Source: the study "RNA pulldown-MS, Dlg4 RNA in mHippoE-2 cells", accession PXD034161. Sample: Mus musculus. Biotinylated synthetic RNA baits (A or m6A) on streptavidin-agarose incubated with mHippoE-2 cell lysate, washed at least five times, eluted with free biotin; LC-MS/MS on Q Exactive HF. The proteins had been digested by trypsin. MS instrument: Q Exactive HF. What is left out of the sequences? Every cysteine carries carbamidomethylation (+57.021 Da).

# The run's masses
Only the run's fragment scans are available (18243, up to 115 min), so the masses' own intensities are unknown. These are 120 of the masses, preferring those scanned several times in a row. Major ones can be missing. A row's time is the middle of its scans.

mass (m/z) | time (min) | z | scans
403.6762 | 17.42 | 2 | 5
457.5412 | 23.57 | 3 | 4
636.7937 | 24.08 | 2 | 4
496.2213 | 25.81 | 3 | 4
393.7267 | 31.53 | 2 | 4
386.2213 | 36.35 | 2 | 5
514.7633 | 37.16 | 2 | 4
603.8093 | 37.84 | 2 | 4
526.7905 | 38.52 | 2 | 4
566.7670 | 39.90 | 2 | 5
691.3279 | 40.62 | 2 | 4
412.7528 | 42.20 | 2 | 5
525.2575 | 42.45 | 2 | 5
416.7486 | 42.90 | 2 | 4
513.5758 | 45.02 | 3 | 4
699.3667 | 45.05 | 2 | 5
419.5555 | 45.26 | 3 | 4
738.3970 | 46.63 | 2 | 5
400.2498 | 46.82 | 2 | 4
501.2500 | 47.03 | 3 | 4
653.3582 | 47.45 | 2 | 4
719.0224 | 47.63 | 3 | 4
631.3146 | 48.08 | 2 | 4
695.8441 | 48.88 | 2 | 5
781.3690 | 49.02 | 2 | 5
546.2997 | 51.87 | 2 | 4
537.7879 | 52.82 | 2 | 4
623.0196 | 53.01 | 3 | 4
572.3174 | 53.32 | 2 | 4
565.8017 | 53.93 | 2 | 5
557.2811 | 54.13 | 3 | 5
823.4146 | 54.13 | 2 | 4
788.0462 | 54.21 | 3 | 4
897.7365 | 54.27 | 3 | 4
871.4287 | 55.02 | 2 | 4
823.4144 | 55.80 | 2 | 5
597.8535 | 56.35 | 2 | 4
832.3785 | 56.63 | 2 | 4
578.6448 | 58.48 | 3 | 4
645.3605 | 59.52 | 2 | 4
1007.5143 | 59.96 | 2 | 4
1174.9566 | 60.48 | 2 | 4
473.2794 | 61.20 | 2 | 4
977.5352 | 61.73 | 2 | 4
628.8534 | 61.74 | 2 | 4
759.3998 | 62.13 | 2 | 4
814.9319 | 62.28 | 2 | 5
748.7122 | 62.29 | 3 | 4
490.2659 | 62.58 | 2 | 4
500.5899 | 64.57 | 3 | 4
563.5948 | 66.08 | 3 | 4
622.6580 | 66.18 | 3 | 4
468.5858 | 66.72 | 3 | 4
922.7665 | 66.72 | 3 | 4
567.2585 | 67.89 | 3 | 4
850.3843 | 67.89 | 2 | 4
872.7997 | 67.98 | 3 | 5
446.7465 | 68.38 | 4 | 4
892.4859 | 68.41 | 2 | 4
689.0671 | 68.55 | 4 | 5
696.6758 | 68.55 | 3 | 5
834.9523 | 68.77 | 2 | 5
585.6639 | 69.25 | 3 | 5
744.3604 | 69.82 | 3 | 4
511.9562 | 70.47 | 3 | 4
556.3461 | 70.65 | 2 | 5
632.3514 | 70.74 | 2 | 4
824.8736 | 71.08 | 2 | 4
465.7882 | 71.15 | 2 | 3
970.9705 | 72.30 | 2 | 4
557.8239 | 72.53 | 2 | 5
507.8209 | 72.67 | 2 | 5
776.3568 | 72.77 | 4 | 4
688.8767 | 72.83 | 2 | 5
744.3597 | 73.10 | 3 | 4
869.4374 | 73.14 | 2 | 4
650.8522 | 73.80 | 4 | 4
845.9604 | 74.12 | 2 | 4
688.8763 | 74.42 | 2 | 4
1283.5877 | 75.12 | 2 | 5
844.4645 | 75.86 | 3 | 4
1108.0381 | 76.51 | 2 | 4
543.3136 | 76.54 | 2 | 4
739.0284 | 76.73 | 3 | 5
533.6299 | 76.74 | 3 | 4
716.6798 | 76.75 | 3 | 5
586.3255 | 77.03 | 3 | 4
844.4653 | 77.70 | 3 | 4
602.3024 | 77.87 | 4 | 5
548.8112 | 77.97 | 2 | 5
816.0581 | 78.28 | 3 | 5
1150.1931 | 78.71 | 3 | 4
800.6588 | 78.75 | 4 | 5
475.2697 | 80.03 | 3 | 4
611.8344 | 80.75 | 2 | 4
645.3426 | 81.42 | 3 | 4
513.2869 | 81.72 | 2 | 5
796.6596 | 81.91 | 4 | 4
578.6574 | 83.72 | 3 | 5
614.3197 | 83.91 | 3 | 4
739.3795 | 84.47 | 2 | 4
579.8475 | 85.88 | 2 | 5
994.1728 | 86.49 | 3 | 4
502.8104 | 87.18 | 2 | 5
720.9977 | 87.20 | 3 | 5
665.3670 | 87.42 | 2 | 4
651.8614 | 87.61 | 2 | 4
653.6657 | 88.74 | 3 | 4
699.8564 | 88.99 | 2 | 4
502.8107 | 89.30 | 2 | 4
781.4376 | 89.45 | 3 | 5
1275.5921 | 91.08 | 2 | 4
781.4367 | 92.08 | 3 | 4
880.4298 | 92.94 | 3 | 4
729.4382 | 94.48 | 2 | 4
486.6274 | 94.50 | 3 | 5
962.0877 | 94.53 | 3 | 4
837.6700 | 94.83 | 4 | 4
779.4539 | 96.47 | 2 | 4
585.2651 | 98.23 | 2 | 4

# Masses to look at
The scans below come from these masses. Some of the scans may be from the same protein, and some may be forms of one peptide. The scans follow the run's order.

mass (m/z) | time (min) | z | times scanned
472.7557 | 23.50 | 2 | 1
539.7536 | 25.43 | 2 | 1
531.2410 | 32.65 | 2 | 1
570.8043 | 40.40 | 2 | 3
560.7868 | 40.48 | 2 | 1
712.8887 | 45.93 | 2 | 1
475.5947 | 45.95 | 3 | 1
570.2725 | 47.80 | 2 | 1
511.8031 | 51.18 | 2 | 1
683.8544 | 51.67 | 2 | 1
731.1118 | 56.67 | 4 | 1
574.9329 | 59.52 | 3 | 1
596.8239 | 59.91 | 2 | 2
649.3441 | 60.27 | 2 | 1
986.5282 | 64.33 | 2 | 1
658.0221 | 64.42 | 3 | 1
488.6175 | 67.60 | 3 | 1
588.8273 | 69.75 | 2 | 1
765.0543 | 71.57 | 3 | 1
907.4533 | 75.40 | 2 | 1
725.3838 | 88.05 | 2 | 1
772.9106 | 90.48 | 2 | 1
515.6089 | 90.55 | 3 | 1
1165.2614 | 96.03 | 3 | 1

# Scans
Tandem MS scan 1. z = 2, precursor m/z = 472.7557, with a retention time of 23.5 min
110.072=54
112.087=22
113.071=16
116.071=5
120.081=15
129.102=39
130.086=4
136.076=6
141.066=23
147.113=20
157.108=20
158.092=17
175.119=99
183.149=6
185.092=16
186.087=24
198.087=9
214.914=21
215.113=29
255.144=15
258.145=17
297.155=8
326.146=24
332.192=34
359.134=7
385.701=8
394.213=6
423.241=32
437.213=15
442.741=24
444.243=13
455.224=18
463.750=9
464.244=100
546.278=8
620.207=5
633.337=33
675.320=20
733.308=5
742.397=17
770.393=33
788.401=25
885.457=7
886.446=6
Assigned peaks: 175.119 = y1 +R; 546.278 = y4 +AYH; 675.320 = y5 +E; 788.401 = y6 +L; 633.337 = b5; 770.393 = b6 +H; 385.701 = b6^2; 157.108 = y1-H2O; 158.092 = y1-NH3; 742.397 = a6; 463.750 = parent-H2O^2; 464.244 = parent-NH3^2; 110.072 = H immonium; 112.087 = R-NH3 immonium; 136.076 = Y immonium
Likeliest peptide: RLEAYHR
Posterior probability: 98%

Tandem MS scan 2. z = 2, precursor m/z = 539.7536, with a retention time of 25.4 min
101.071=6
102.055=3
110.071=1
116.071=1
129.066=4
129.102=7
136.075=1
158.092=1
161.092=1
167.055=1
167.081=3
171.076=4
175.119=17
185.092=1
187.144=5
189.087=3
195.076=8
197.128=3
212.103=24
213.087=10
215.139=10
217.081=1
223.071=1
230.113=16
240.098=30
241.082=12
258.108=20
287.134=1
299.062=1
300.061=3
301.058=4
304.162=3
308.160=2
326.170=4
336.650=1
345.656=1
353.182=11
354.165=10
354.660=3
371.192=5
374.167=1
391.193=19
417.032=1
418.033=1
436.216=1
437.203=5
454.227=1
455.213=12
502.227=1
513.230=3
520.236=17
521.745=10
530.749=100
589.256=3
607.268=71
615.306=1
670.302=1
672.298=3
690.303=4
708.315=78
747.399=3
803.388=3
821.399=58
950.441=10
Assigned peaks: 175.119 = y1 +R; 304.162 = y2 +E; 391.193 = y3 +S; 520.236 = y4 +E; 607.268 = y5 +S; 708.315 = y6 +T; 354.660 = y6^2; 821.399 = y7 +L; 950.441 = y8 +E; 258.108 = b2 +QE; 371.192 = b3 +L; 158.092 = y1-NH3; 287.134 = y2-NH3; 374.167 = y3-NH3; 502.227 = y4-H2O; 589.256 = y5-H2O; 690.303 = y6-H2O; 345.656 = y6-H2O^2; 803.388 = y7-H2O; 240.098 = b2-H2O; 241.082 = b2-NH3; 353.182 = b3-H2O; 354.165 = b3-NH3; 454.227 = b4-H2O; 455.213 = b4-NH3; 670.302 = b6-H2O; 101.071 = a1; 230.113 = a2; 530.749 = parent-H2O^2; 161.092 = int TS-CO; 171.076 = int TS-H2O; 187.144 = int LT-CO; 189.087 = int TS; 197.128 = int LT-H2O; 215.139 = int LT; 217.081 = int SE; 102.055 = E immonium
Likeliest peptide: QELTSESER
Posterior probability: 99%

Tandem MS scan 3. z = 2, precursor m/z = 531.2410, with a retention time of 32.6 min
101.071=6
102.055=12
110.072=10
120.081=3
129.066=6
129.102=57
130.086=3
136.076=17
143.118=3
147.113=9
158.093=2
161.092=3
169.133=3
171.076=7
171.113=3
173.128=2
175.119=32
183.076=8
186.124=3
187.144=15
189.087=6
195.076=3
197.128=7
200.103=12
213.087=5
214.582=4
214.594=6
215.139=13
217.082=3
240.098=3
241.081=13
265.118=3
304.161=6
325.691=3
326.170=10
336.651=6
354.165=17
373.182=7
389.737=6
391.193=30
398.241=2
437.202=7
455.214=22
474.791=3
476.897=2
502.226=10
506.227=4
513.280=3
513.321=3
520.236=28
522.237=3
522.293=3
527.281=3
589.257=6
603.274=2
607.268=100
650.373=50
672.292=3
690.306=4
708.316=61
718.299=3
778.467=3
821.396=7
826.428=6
Against scan 2, this peptide measures about 17.03 Da lighter. Shared peaks include scan 2's y1, y2, y3, y4, y5, y6 and y7. Moved by the same mass: scan 2's b2 to 241.081, b3 to 354.165.
Assigned peaks: 175.119 = y1 +R; 304.161 = y2 +E; 391.193 = y3 +S; 520.236 = y4 +E; 607.268 = y5 +S; 708.316 = y6 +T; 821.396 = y7 +L; 241.081 = b2 +[-17.0265]-QE; 354.165 = b3 +L; 455.214 = b4 +T; 158.093 = y1-NH3; 373.182 = y3-H2O; 502.226 = y4-H2O; 589.257 = y5-H2O; 690.306 = y6-H2O; 437.202 = b4-H2O; 213.087 = a2; 326.170 = a3; 522.237 = parent-H2O^2; 161.092 = int TS-CO; 171.076 = int TS-H2O; 187.144 = int LT-CO; 189.087 = int TS; 197.128 = int LT-H2O; 215.139 = int LT; 217.082 = int SE; 101.071 = Q immonium; 102.055 = E immonium
Likeliest peptide: [-17.0265]-QELTSESER
Posterior probability: 99%

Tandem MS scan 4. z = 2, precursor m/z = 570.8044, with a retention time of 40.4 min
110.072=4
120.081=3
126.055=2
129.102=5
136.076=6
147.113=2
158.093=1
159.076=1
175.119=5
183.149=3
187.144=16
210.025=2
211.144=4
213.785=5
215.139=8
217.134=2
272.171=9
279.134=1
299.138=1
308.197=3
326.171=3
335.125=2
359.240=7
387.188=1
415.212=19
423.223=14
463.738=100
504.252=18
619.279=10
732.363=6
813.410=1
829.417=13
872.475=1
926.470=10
Assigned peaks: 175.119 = y1 +R; 504.252 = y5; 619.279 = y6 +N[+0.9840]; 732.363 = y7 +L; 829.417 = y8 +P; 415.212 = y8^2; 926.470 = y9 +P; 463.738 = y9^2; 215.139 = b2 +TL; 158.093 = y1-NH3; 187.144 = a2; 183.149 = int LP-CO; 211.144 = int LP; 308.197 = int LPP; 326.171 = int PLN[+0.9840]; 423.223 = int PPLN[+0.9840]
Likeliest peptide: TLPPLN[+0.9840]GGQSR
Posterior probability: 99%

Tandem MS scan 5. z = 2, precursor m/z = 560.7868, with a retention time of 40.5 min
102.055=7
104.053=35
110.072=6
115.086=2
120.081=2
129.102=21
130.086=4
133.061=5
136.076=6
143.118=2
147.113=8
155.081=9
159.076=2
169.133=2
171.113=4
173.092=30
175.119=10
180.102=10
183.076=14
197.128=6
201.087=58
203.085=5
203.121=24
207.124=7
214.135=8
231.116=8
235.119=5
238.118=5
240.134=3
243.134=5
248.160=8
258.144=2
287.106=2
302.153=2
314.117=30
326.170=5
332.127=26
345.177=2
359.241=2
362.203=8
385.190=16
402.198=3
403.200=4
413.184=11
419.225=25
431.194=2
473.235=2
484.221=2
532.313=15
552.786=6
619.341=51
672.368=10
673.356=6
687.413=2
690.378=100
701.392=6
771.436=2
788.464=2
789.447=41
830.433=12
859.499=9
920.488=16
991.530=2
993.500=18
Assigned peaks: 147.113 = y1 +K; 248.160 = y2 +T; 362.203 = y3 +N; 419.225 = y4 +G; 532.313 = y5 +L; 619.341 = y6 +S; 690.378 = y7 +A; 789.447 = y8 +V; 920.488 = y9 +M; 991.530 = y10 +A; 201.087 = b2 +EA; 332.127 = b3 +M; 431.194 = b4 +V; 129.102 = y1-H2O; 130.086 = y1-NH3; 345.177 = y3-NH3; 402.198 = y4-NH3; 258.144 = y5-NH3^2; 672.368 = y7-H2O; 673.356 = y7-NH3; 771.436 = y8-H2O; 183.076 = b2-H2O; 314.117 = b3-H2O; 413.184 = b4-H2O; 484.221 = b5-H2O; 102.055 = a1; 173.092 = a2; 403.200 = a4; 143.118 = int VA-CO; 159.076 = int AS; 171.113 = int VA; 203.085 = int AM; 203.121 = int MV-CO; 231.116 = int MV; 302.153 = int AMV; 104.053 = M immonium
Likeliest peptide: EAMVASLGNTK
Posterior probability: 99%

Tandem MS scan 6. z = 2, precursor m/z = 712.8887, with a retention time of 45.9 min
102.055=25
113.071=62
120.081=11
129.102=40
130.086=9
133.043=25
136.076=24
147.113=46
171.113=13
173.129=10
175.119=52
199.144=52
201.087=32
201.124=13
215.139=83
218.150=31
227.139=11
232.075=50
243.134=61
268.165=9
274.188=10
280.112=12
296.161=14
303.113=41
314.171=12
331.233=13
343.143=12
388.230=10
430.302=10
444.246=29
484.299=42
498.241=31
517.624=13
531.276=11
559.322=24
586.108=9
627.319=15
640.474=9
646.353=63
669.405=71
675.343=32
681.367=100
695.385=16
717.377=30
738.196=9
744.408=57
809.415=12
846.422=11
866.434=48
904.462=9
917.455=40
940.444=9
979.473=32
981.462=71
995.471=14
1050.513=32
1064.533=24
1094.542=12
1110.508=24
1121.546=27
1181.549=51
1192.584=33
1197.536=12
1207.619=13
Assigned peaks: 147.113 = y1 +K; 218.150 = y2 +A; 331.233 = y3 +I; 430.302 = y4 +V; 744.408 = y7 +PGC; 681.367 = b7; 995.471 = b10 +PGC; 498.241 = b10^2; 1094.542 = b11 +V; 1207.619 = b12 +I; 129.102 = y1-H2O; 130.086 = y1-NH3; 201.124 = y2-NH3; 133.043 = C(cam) immonium
Likeliest peptide: RPGAALDPGCVIAK
Posterior probability: 90%

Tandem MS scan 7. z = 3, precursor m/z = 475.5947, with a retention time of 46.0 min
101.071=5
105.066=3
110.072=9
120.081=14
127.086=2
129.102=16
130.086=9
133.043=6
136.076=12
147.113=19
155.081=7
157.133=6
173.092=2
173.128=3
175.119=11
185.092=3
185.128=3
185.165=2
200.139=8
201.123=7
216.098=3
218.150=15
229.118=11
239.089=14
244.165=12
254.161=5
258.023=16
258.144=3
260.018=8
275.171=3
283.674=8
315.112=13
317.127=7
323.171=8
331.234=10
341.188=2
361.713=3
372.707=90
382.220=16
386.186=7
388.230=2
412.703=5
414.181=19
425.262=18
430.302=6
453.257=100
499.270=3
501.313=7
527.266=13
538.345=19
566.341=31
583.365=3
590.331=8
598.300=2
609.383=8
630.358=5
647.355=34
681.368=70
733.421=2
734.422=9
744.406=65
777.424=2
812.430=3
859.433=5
The same neutral mass as scan 6, in a different charge state and at about the same time. Recurring here: that scan's b7, y1, y2, y3, y4 and y7.
Assigned peaks: 147.113 = y1 +K; 218.150 = y2 +A; 331.234 = y3 +I; 430.302 = y4 +V; 590.331 = y5 +C; 647.355 = y6 +G; 744.406 = y7 +P; 372.707 = y7^2; 859.433 = y8 +D; 254.161 = b2 +RP; 382.220 = b4 +GA; 453.257 = b5 +A; 566.341 = b6 +L; 283.674 = b6^2; 681.368 = b7 +D; 341.188 = b7^2; 129.102 = y1-H2O; 130.086 = y1-NH3; 200.139 = y2-H2O; 201.123 = y2-NH3; 425.262 = a5; 538.345 = a6; 127.086 = int PG-CO; 155.081 = int PG; 157.133 = int AL-CO; 185.128 = int AL; 229.118 = int LD; 315.112 = int PGC; 317.127 = int GCV; 414.181 = int PGCV; 527.266 = int PGCVI; 598.300 = int PGCVIA; 133.043 = C(cam) immonium
Likeliest peptide: RPGAALDPGCVIAK
Posterior probability: 99%

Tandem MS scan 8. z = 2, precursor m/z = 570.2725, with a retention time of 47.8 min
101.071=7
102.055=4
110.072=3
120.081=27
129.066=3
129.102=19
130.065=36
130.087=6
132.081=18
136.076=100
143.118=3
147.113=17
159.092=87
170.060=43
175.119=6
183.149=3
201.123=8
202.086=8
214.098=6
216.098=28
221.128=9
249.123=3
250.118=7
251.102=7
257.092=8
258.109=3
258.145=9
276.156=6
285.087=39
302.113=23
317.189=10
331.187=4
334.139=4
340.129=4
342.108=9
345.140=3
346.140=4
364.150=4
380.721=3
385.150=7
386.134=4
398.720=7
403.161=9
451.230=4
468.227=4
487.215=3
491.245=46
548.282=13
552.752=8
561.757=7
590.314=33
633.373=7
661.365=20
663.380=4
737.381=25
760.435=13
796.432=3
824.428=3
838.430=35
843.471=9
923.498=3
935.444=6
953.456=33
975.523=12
Assigned peaks: 147.113 = y1 +K; 276.156 = y2 +E; 491.245 = y4 +SQ; 590.314 = y5 +V; 737.381 = y6 +F; 838.430 = y7 +T; 953.456 = y8 +D; 302.113 = b2 +WD; 403.161 = b3 +T; 129.102 = y1-H2O; 130.087 = y1-NH3; 258.145 = y2-H2O; 935.444 = y8-H2O; 468.227 = y8-H2O^2; 385.150 = b3-H2O; 561.757 = parent-NH3^2; 216.098 = int SQ; 221.128 = int TF-CO; 249.123 = int TF; 258.109 = int QE; 345.140 = int SQE; 346.140 = int DTF-H2O; 364.150 = int DTF; 101.071 = Q immonium; 102.055 = E immonium; 120.081 = F immonium; 159.092 = W immonium
Likeliest peptide: WDTFVSQEK
Posterior probability: 99%

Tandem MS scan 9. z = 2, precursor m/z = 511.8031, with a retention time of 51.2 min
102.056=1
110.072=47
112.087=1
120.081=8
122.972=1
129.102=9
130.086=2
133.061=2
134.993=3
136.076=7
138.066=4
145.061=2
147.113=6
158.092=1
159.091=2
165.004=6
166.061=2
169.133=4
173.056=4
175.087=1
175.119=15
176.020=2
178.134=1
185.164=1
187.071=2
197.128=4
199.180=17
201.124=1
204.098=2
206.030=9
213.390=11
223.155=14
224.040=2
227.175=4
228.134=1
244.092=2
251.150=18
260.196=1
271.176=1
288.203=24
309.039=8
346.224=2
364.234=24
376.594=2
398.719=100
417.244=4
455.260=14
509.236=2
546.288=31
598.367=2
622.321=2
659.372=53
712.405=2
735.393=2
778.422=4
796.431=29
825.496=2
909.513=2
Assigned peaks: 175.119 = y1 +R; 288.203 = y2 +L; 417.244 = y3 +E; 546.288 = y4 +E; 659.372 = y5 +I; 796.431 = y6 +H; 398.719 = y6^2; 909.513 = y7 +L; 455.260 = y7^2; 227.175 = b2 +LL; 364.234 = b3 +H; 158.092 = y1-NH3; 271.176 = y2-NH3; 778.422 = y6-H2O; 346.224 = b3-H2O; 199.180 = a2; 223.155 = int LH-CO; 251.150 = int LH; 509.236 = int HIEE; 102.056 = E immonium; 110.072 = H immonium; 112.087 = R-NH3 immonium
Likeliest peptide: LLHIEELR
Posterior probability: 99%

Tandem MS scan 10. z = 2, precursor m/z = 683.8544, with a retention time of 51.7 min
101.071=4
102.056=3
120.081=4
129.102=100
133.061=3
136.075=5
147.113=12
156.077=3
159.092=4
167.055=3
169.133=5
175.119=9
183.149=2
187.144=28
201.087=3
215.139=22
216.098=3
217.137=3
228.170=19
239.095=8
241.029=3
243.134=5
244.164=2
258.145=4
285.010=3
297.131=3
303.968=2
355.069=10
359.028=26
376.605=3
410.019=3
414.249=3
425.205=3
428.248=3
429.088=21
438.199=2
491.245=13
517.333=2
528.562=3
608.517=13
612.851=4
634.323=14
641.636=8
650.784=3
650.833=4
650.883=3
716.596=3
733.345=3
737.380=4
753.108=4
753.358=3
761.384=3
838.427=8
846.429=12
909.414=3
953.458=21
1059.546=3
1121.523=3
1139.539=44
Against scan 8, this peptide measures about 227.16 Da heavier. Shared peaks include scan 8's y1, y4, y6, y7 and y8.
Assigned peaks: 147.113 = y1 +K; 491.245 = y4 +SQE; 737.380 = y6 +FV; 838.427 = y7 +T; 953.458 = y8 +D; 1139.539 = y9 +W; 634.323 = y10^2 +K; 228.170 = b2 +VK; 414.249 = b3 +W; 129.102 = y1-H2O; 258.145 = y2-H2O; 1121.523 = y9-H2O; 101.071 = Q immonium; 102.056 = E immonium; 120.081 = F immonium; 159.092 = W immonium
Likeliest peptide: VKWDTFVSQEK
Posterior probability: 99%

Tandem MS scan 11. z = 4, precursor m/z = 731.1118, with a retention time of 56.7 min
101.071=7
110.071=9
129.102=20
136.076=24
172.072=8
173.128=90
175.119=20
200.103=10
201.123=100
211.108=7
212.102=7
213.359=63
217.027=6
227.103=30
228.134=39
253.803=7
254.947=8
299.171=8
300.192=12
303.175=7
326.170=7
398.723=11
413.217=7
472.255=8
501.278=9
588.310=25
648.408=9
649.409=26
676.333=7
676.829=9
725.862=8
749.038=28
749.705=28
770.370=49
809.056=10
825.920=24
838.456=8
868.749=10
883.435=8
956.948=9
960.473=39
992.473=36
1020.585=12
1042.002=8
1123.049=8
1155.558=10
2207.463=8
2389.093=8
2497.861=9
Assigned peaks: 175.119 = y1 +R; 303.175 = y2 +Q; 501.278 = y4 +PT; 588.310 = y5 +S; 838.456 = y7 +HI; 676.333 = y11^2; 725.862 = y12^2 +V; 825.920 = y14^2 +SI; 883.435 = y15^2 +D; 956.948 = y16^2 +M[+15.9949]; 992.473 = y17^2 +A; 1042.002 = y18^2 +V; 770.370 = y20^3 +PE; 201.123 = b2 +SL; 300.192 = b3 +V; 960.473 = y17-CH4SO^2; 173.128 = a2; 200.103 = int QA; 212.102 = int NP; 227.103 = int PE; 228.134 = int VQ; 299.171 = int VQA; 326.170 = int PEV; 413.217 = int VQAN; 101.071 = Q immonium; 110.071 = H immonium; 676.829 = y11^2 iso1
Likeliest peptide: SLVQANPEVAM[+15.9949]DSIVHM[+15.9949]TQHISPTQR
Posterior probability: 99%

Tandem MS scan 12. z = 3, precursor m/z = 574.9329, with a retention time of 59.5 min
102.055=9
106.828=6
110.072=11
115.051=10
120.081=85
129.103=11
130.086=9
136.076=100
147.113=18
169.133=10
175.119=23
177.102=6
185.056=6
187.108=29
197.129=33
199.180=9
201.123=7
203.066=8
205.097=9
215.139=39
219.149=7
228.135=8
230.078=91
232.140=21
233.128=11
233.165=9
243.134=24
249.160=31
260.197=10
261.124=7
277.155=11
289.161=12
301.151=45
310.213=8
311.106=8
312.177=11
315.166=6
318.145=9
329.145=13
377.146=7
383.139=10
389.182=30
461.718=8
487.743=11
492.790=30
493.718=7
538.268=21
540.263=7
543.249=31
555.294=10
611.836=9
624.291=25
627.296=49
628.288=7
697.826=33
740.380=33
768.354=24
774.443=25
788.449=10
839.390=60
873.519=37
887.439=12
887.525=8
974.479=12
Assigned peaks: 175.119 = y1 +R; 232.140 = y2 +G; 289.161 = y3 +G; 540.263 = y5 +NH; 627.296 = y6 +S; 740.380 = y7 +L; 974.479 = y9 +SF; 487.743 = y9^2; 538.268 = y10^2 +T; 624.291 = y12^2 +GD; 697.826 = y13^2 +F; 115.051 = b2 +GG; 230.078 = b3 +D; 329.145 = b4 +V; 301.151 = a4; 315.166 = int LSN; 110.072 = H immonium; 120.081 = F immonium
Likeliest peptide: GGDVFGDTSFLSNHGGR
Posterior probability: 99%

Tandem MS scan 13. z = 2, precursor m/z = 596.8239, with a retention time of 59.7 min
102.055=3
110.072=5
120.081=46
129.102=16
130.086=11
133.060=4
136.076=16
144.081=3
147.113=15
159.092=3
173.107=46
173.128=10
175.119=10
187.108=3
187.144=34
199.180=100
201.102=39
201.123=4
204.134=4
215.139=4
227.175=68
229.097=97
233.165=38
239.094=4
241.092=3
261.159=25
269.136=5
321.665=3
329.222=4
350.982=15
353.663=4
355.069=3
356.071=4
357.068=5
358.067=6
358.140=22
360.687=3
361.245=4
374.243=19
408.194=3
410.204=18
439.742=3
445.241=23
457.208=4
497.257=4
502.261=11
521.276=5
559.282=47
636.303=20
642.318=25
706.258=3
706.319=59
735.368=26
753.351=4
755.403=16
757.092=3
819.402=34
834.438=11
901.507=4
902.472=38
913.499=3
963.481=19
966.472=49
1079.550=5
Assigned peaks: 147.113 = y1 +K; 204.134 = y2 +G; 445.241 = y5 +PGS; 502.261 = y6 +G; 559.282 = y7 +G; 706.319 = y8 +M[+15.9949]; 353.663 = y8^2; 819.402 = y9 +L; 410.204 = y9^2; 966.472 = y10 +F; 1079.550 = y11 +I; 227.175 = b2 +II; 374.243 = b3 +F; 902.472 = b9; 129.102 = y1-H2O; 130.086 = y1-NH3; 187.108 = y2-NH3; 642.318 = y8-CH4SO; 321.665 = y8-CH4SO^2; 755.403 = y9-CH4SO; 199.180 = a2; 233.165 = int IF-CO; 261.159 = int IF; 408.194 = int FLM[+15.9949]; 521.276 = int IFLM[+15.9949]; 120.081 = F immonium
Likeliest peptide: IIFLM[+15.9949]GGPGSGK
Posterior probability: 99%

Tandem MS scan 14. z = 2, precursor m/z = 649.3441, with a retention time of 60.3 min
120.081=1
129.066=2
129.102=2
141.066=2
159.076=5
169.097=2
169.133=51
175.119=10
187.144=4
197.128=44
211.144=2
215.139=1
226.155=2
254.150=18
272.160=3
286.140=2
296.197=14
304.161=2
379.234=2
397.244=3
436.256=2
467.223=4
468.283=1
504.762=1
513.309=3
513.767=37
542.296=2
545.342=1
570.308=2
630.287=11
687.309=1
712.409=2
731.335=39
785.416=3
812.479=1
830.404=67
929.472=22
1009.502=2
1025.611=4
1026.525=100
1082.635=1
Assigned peaks: 175.119 = y1 +R; 304.161 = y2 +E; 467.223 = y3 +Y; 630.287 = y4 +Y; 731.335 = y5 +T; 830.404 = y6 +V; 929.472 = y7 +V; 1026.525 = y8 +P; 513.767 = y8^2; 570.308 = y9^2 +I; 159.076 = b2 +AS; 272.160 = b3 +I; 468.283 = b5 +PV; 1009.502 = y8-NH3; 504.762 = y8-H2O^2; 141.066 = b2-H2O; 254.150 = b3-H2O; 169.133 = int PV-CO; 197.128 = int PV; 211.144 = int IP; 296.197 = int PVV; 397.244 = int SIPV
Likeliest peptide: ASIPVVTYYER
Posterior probability: 99%

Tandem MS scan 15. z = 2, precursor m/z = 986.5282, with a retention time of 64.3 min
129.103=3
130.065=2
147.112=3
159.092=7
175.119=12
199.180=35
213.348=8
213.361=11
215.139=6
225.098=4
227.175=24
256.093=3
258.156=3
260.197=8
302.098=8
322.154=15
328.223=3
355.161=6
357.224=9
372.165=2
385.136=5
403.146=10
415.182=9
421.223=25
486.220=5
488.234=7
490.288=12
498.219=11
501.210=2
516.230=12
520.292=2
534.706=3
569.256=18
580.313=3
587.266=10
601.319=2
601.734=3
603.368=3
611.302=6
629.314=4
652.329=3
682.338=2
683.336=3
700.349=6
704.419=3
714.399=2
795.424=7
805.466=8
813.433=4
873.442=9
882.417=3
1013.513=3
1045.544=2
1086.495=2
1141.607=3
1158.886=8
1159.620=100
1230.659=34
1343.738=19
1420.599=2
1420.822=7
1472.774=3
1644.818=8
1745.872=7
Assigned peaks: none made
Likeliest peptide: no reliable match

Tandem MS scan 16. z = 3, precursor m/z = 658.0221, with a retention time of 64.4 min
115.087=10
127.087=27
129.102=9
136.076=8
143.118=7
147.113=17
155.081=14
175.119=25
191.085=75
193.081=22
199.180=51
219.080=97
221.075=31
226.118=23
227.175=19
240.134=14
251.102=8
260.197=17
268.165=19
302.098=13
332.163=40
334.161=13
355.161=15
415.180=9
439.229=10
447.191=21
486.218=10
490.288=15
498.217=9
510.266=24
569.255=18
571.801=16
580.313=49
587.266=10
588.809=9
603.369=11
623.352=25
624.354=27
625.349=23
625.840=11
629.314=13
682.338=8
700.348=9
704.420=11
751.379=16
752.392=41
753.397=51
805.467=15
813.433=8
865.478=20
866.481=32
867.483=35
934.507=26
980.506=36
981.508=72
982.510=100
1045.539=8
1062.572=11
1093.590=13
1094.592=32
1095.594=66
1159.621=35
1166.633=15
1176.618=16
Assigned peaks: 147.113 = y1 +K; 260.197 = y2 +I; 490.288 = y4 +TE; 603.369 = y5 +I; 704.420 = y6 +T; 805.467 = y7 +T; 934.507 = y8 +E; 1062.572 = y9 +Q; 1159.621 = y10 +P; 580.313 = y10^2; 227.175 = b2 +II; 629.314 = b6; 813.433 = b8 +LA; 129.102 = y1-H2O; 1045.539 = y9-NH3; 571.801 = y10-NH3^2; 199.180 = a2; 302.098 = int N[+0.9840]GE; 355.161 = int PQE; 415.180 = int N[+0.9840]GEL
Likeliest peptide: IITN[+0.9840]GELAPQETTITEIK
Posterior probability: 90%

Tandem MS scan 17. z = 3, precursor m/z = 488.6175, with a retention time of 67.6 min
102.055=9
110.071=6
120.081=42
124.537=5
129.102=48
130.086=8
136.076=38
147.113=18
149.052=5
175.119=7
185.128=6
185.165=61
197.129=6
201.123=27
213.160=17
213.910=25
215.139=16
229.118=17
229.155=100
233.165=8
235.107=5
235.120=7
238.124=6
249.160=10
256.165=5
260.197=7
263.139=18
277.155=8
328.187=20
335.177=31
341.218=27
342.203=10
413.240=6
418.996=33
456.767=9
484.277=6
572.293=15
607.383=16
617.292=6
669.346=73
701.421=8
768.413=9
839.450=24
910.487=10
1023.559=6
Assigned peaks: 175.119 = y1 +R; 238.124 = y3^2 +HY; 572.293 = y4 +P; 669.346 = y5 +P; 335.177 = y5^2; 768.413 = y6 +V; 839.450 = y7 +A; 910.487 = y8 +A; 213.160 = b2 +LV; 328.187 = b3 +D; 607.383 = b6-H2O; 185.165 = a2; 185.128 = int IA; 197.129 = int VP; 201.123 = int DI-CO; 229.118 = int DI; 235.120 = int PH; 256.165 = int IAA; 342.203 = int DII; 413.240 = int DIIA; 110.071 = H immonium; 136.076 = Y immonium
Likeliest peptide: LVDIIAAVPPHYR
Posterior probability: 99%

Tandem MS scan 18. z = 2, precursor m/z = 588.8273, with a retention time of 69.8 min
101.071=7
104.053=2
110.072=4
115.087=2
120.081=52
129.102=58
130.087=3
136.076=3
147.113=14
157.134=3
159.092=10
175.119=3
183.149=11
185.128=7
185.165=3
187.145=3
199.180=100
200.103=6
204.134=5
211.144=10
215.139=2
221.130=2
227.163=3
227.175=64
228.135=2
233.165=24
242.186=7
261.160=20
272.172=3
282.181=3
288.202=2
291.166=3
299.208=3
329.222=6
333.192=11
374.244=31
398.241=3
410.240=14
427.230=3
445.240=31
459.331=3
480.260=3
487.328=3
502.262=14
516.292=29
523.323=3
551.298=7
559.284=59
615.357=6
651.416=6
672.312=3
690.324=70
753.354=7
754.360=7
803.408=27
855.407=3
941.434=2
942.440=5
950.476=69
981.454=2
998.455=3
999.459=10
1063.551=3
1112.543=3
Compared with scan 13, the neutral mass is about 15.99 Da lighter. Shared peaks include scan 13's b2, b3, y1, y2, y5, y6 and y7. Shifted by that mass: that scan's y8 to 690.324, y9 to 803.408, y10 to 950.476, y11 to 1063.551.
Assigned peaks: 147.113 = y1 +K; 204.134 = y2 +G; 291.166 = y3 +S; 445.240 = y5 +PG; 502.262 = y6 +G; 559.284 = y7 +G; 690.324 = y8 +M; 803.408 = y9 +L; 950.476 = y10 +F; 1063.551 = y11 +I; 227.175 = b2 +II; 374.244 = b3 +F; 487.328 = b4 +L; 129.102 = y1-H2O; 130.087 = y1-NH3; 427.230 = y5-H2O; 672.312 = y8-H2O; 199.180 = a2; 459.331 = a4; 233.165 = int IF-CO; 261.160 = int IF; 104.053 = M immonium; 120.081 = F immonium
Likeliest peptide: IIFLMGGPGSGK
Posterior probability: 99%

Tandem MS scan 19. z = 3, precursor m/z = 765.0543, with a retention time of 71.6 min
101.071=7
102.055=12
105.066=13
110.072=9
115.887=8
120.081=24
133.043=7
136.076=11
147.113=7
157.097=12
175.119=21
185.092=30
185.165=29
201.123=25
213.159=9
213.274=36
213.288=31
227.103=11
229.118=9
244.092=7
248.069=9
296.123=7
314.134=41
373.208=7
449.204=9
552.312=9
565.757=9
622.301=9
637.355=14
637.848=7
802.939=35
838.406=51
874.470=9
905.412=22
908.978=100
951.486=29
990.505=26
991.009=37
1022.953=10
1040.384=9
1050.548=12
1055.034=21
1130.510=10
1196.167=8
Assigned peaks: 175.119 = y1 +R; 552.312 = y4 +ITY; 838.406 = y7 +GND; 951.486 = y8 +I; 1050.548 = y9 +V; 802.939 = y14^2; 908.978 = y16^2 +PD; 990.505 = y17^2 +Y; 1055.034 = y18^2 +E; 185.092 = b2 +SP; 314.134 = b3 +E; 1130.510 = b10; 565.757 = b10^2; 622.301 = b11^2 +I; 296.123 = b3-H2O; 157.097 = a2; 185.165 = int IV-CO; 201.123 = int DI-CO; 213.159 = int IV; 227.103 = int PE; 229.118 = int DI; 102.055 = E immonium; 136.076 = Y immonium; 991.009 = y17^2 iso1
Likeliest peptide: SPEYPDGRDIIVIGNDITYR
Posterior probability: 99%

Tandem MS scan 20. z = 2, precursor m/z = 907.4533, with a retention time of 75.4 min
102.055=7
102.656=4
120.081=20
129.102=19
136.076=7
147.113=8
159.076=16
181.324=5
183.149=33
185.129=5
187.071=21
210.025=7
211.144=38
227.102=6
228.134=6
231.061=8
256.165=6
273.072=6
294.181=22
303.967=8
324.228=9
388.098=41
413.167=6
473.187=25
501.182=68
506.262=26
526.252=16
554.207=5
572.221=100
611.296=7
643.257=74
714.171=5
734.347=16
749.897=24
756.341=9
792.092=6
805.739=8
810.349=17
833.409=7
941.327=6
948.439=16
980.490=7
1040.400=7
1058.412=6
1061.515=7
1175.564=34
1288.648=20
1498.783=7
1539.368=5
Assigned peaks: 147.113 = y1 +K; 294.181 = y2 +F; 506.262 = y4 +PD; 734.347 = y6 +NN; 833.409 = y7 +V; 948.439 = y8 +D; 1061.515 = y9 +L; 1175.564 = y10 +N; 1288.648 = y11 +I; 1498.783 = y13 +PL; 749.897 = y13^2; 187.071 = b2 +N[+0.9840]A; 413.167 = b4 +EP; 526.252 = b5 +L; 129.102 = y1-H2O; 159.076 = a2; 324.228 = int PLI; 102.055 = E immonium; 120.081 = F immonium
Likeliest peptide: N[+0.9840]AEPLINLDVNNPDFK
Posterior probability: 98%

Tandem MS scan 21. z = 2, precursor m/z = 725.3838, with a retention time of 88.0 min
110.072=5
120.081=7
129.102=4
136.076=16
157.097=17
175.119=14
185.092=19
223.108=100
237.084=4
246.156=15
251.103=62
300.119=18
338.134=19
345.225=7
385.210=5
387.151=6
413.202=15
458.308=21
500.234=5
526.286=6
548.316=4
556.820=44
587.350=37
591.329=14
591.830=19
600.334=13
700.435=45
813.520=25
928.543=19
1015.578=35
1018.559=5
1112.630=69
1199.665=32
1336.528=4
Assigned peaks: 175.119 = y1 +R; 246.156 = y2 +A; 345.225 = y3 +V; 458.308 = y4 +L; 587.350 = y5 +E; 700.435 = y6 +I; 813.520 = y7 +L; 928.543 = y8 +D; 1015.578 = y9 +S; 1112.630 = y10 +P; 556.820 = y10^2; 1199.665 = y11 +S; 600.334 = y11^2; 251.103 = b2 +SY; 338.134 = b3 +S; 591.329 = y11-H2O^2; 223.108 = a2; 157.097 = int SP-CO; 185.092 = int SP; 300.119 = int PSD; 387.151 = int SPSD; 413.202 = int PSDL; 526.286 = int PSDLI; 136.076 = Y immonium; 591.830 = y11-H2O^2 iso1
Likeliest peptide: SYSPSDLIELVAR
Posterior probability: 99%

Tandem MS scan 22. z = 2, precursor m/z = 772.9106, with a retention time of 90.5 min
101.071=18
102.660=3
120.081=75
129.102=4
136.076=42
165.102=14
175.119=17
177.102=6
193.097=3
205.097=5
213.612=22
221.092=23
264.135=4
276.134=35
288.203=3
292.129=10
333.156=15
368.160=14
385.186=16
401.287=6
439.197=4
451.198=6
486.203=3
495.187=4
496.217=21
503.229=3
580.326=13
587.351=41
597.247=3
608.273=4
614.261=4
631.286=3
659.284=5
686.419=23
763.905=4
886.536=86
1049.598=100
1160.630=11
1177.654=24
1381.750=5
Assigned peaks: 175.119 = y1 +R; 288.203 = y2 +L; 401.287 = y3 +L; 587.351 = y5 +GE; 686.419 = y6 +V; 886.536 = y8 +IS; 1049.598 = y9 +Y; 1177.654 = y10 +Q; 1381.750 = y12 +GF; 221.092 = b2 +YG; 368.160 = b3 +F; 496.217 = b4 +Q; 659.284 = b5 +Y; 1160.630 = y10-NH3; 580.326 = y10-H2O^2; 193.097 = a2; 631.286 = a5; 763.905 = parent-H2O^2; 177.102 = int GF-CO; 205.097 = int GF; 264.135 = int QY-CO; 276.134 = int FQ; 292.129 = int QY; 333.156 = int GFQ; 439.197 = int FQY; 101.071 = Q immonium; 120.081 = F immonium; 136.076 = Y immonium
Likeliest peptide: YGFQYISVGELLR
Posterior probability: 99%

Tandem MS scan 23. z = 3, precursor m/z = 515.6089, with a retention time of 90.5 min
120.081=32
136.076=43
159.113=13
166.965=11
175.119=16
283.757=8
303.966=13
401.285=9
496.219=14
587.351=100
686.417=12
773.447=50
Same neutral mass as scan 22, at another charge and at about the same time. The peaks in common include that scan's b4, y1, y3, y5 and y6.
Assigned peaks: 175.119 = y1 +R; 401.285 = y3 +LL; 587.351 = y5 +GE; 686.417 = y6 +V; 773.447 = y7 +S; 496.219 = b4; 120.081 = F immonium; 136.076 = Y immonium
Likeliest peptide: YGFQYISVGELLR
Posterior probability: 99%

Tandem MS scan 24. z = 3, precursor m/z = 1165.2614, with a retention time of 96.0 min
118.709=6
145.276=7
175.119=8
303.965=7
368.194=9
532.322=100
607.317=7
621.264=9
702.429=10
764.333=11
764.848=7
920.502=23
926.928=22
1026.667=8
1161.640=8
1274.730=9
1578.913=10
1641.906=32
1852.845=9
Assigned peaks: 175.119 = y1 +R; 532.322 = y4 +PLF; 702.429 = y6 +GI; 920.502 = y8 +AM[+15.9949]; 1161.640 = y10 +QI; 1274.730 = y11 +L; 1641.906 = y15; 607.317 = b5; 621.264 = b10^2; 1852.845 = b16; 926.928 = b16^2; 368.194 = int PAAQ
Likeliest peptide: LQVEHPCTEM[+15.9949]VADVNLPAAQLQIAM[+15.9949]GIPLFR
Posterior probability: 90%

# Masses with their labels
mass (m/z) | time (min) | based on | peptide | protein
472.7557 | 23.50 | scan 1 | RLEAYHR | Ak5
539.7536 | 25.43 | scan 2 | QELTSESER | Ak5
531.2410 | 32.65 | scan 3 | [-17.0265]-QELTSESER | Ak5
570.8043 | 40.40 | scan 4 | TLPPLN[+0.9840]GGQSR | Ak5
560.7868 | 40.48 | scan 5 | EAMVASLGNTK | Ak5
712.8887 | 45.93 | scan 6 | RPGAALDPGCVIAK | Acaca
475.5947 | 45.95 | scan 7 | RPGAALDPGCVIAK | Acaca
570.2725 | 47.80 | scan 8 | WDTFVSQEK | Ak5
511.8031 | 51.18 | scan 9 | LLHIEELR | RTRAF
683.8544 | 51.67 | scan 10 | VKWDTFVSQEK | Ak5
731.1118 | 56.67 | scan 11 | SLVQANPEVAM[+15.9949]DSIVHM[+15.9949]TQHISPTQR | Acaca
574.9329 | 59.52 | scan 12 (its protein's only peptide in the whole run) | GGDVFGDTSFLSNHGGR | Cdc42ep1 (rests on one peptide)
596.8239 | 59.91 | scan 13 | IIFLM[+15.9949]GGPGSGK | Ak5
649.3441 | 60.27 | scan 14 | ASIPVVTYYER | Ak5
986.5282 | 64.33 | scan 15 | unlabelled | -
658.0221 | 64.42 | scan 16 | IITN[+0.9840]GELAPQETTITEIK | Ak5
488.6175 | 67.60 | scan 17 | LVDIIAAVPPHYR | Elp3
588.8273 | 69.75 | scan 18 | IIFLMGGPGSGK | Ak5
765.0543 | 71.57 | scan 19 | SPEYPDGRDIIVIGNDITYR | Acaca
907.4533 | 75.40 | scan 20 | N[+0.9840]AEPLINLDVNNPDFK | RTRAF
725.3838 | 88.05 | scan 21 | SYSPSDLIELVAR | Elp3
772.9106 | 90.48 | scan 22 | YGFQYISVGELLR | Ak5
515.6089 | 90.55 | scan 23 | YGFQYISVGELLR | Ak5
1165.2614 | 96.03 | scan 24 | LQVEHPCTEM[+15.9949]VADVNLPAAQLQIAM[+15.9949]GIPLFR | Acaca

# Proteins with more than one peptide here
- Scans 1, 2, 3, 4, 5, 8, 10, 13, 14, 16, 18, 22 and 23: 10 peptides of Adenylate kinase isoenzyme 5 (Ak5, Q920P5). These scans cover residues 54-64, 66-76, 156-168, 186-203, 378-389, 413-421, 446-456 and 517-534 of its 562 residues.
- Scans 6, 7, 11, 19 and 24: 4 peptides of Acetyl-CoA carboxylase 1 (Acaca, Q5SWU9). These scans cover residues 441-471, 803-816, 1667-1686 and 2305-2330 of its 2345 residues.
- Scans 9 and 20: 2 peptides of RNA transcription, translation and transport factor protein (RTRAF, Q9CQE8). These scans cover residues 116-131 and 206-213 of its 244 residues.
- Scans 17 and 21: 2 peptides of Elongator complex protein 3 (Elp3, Q9CZX0). These scans cover residues 57-69 and 339-351 of its 547 residues.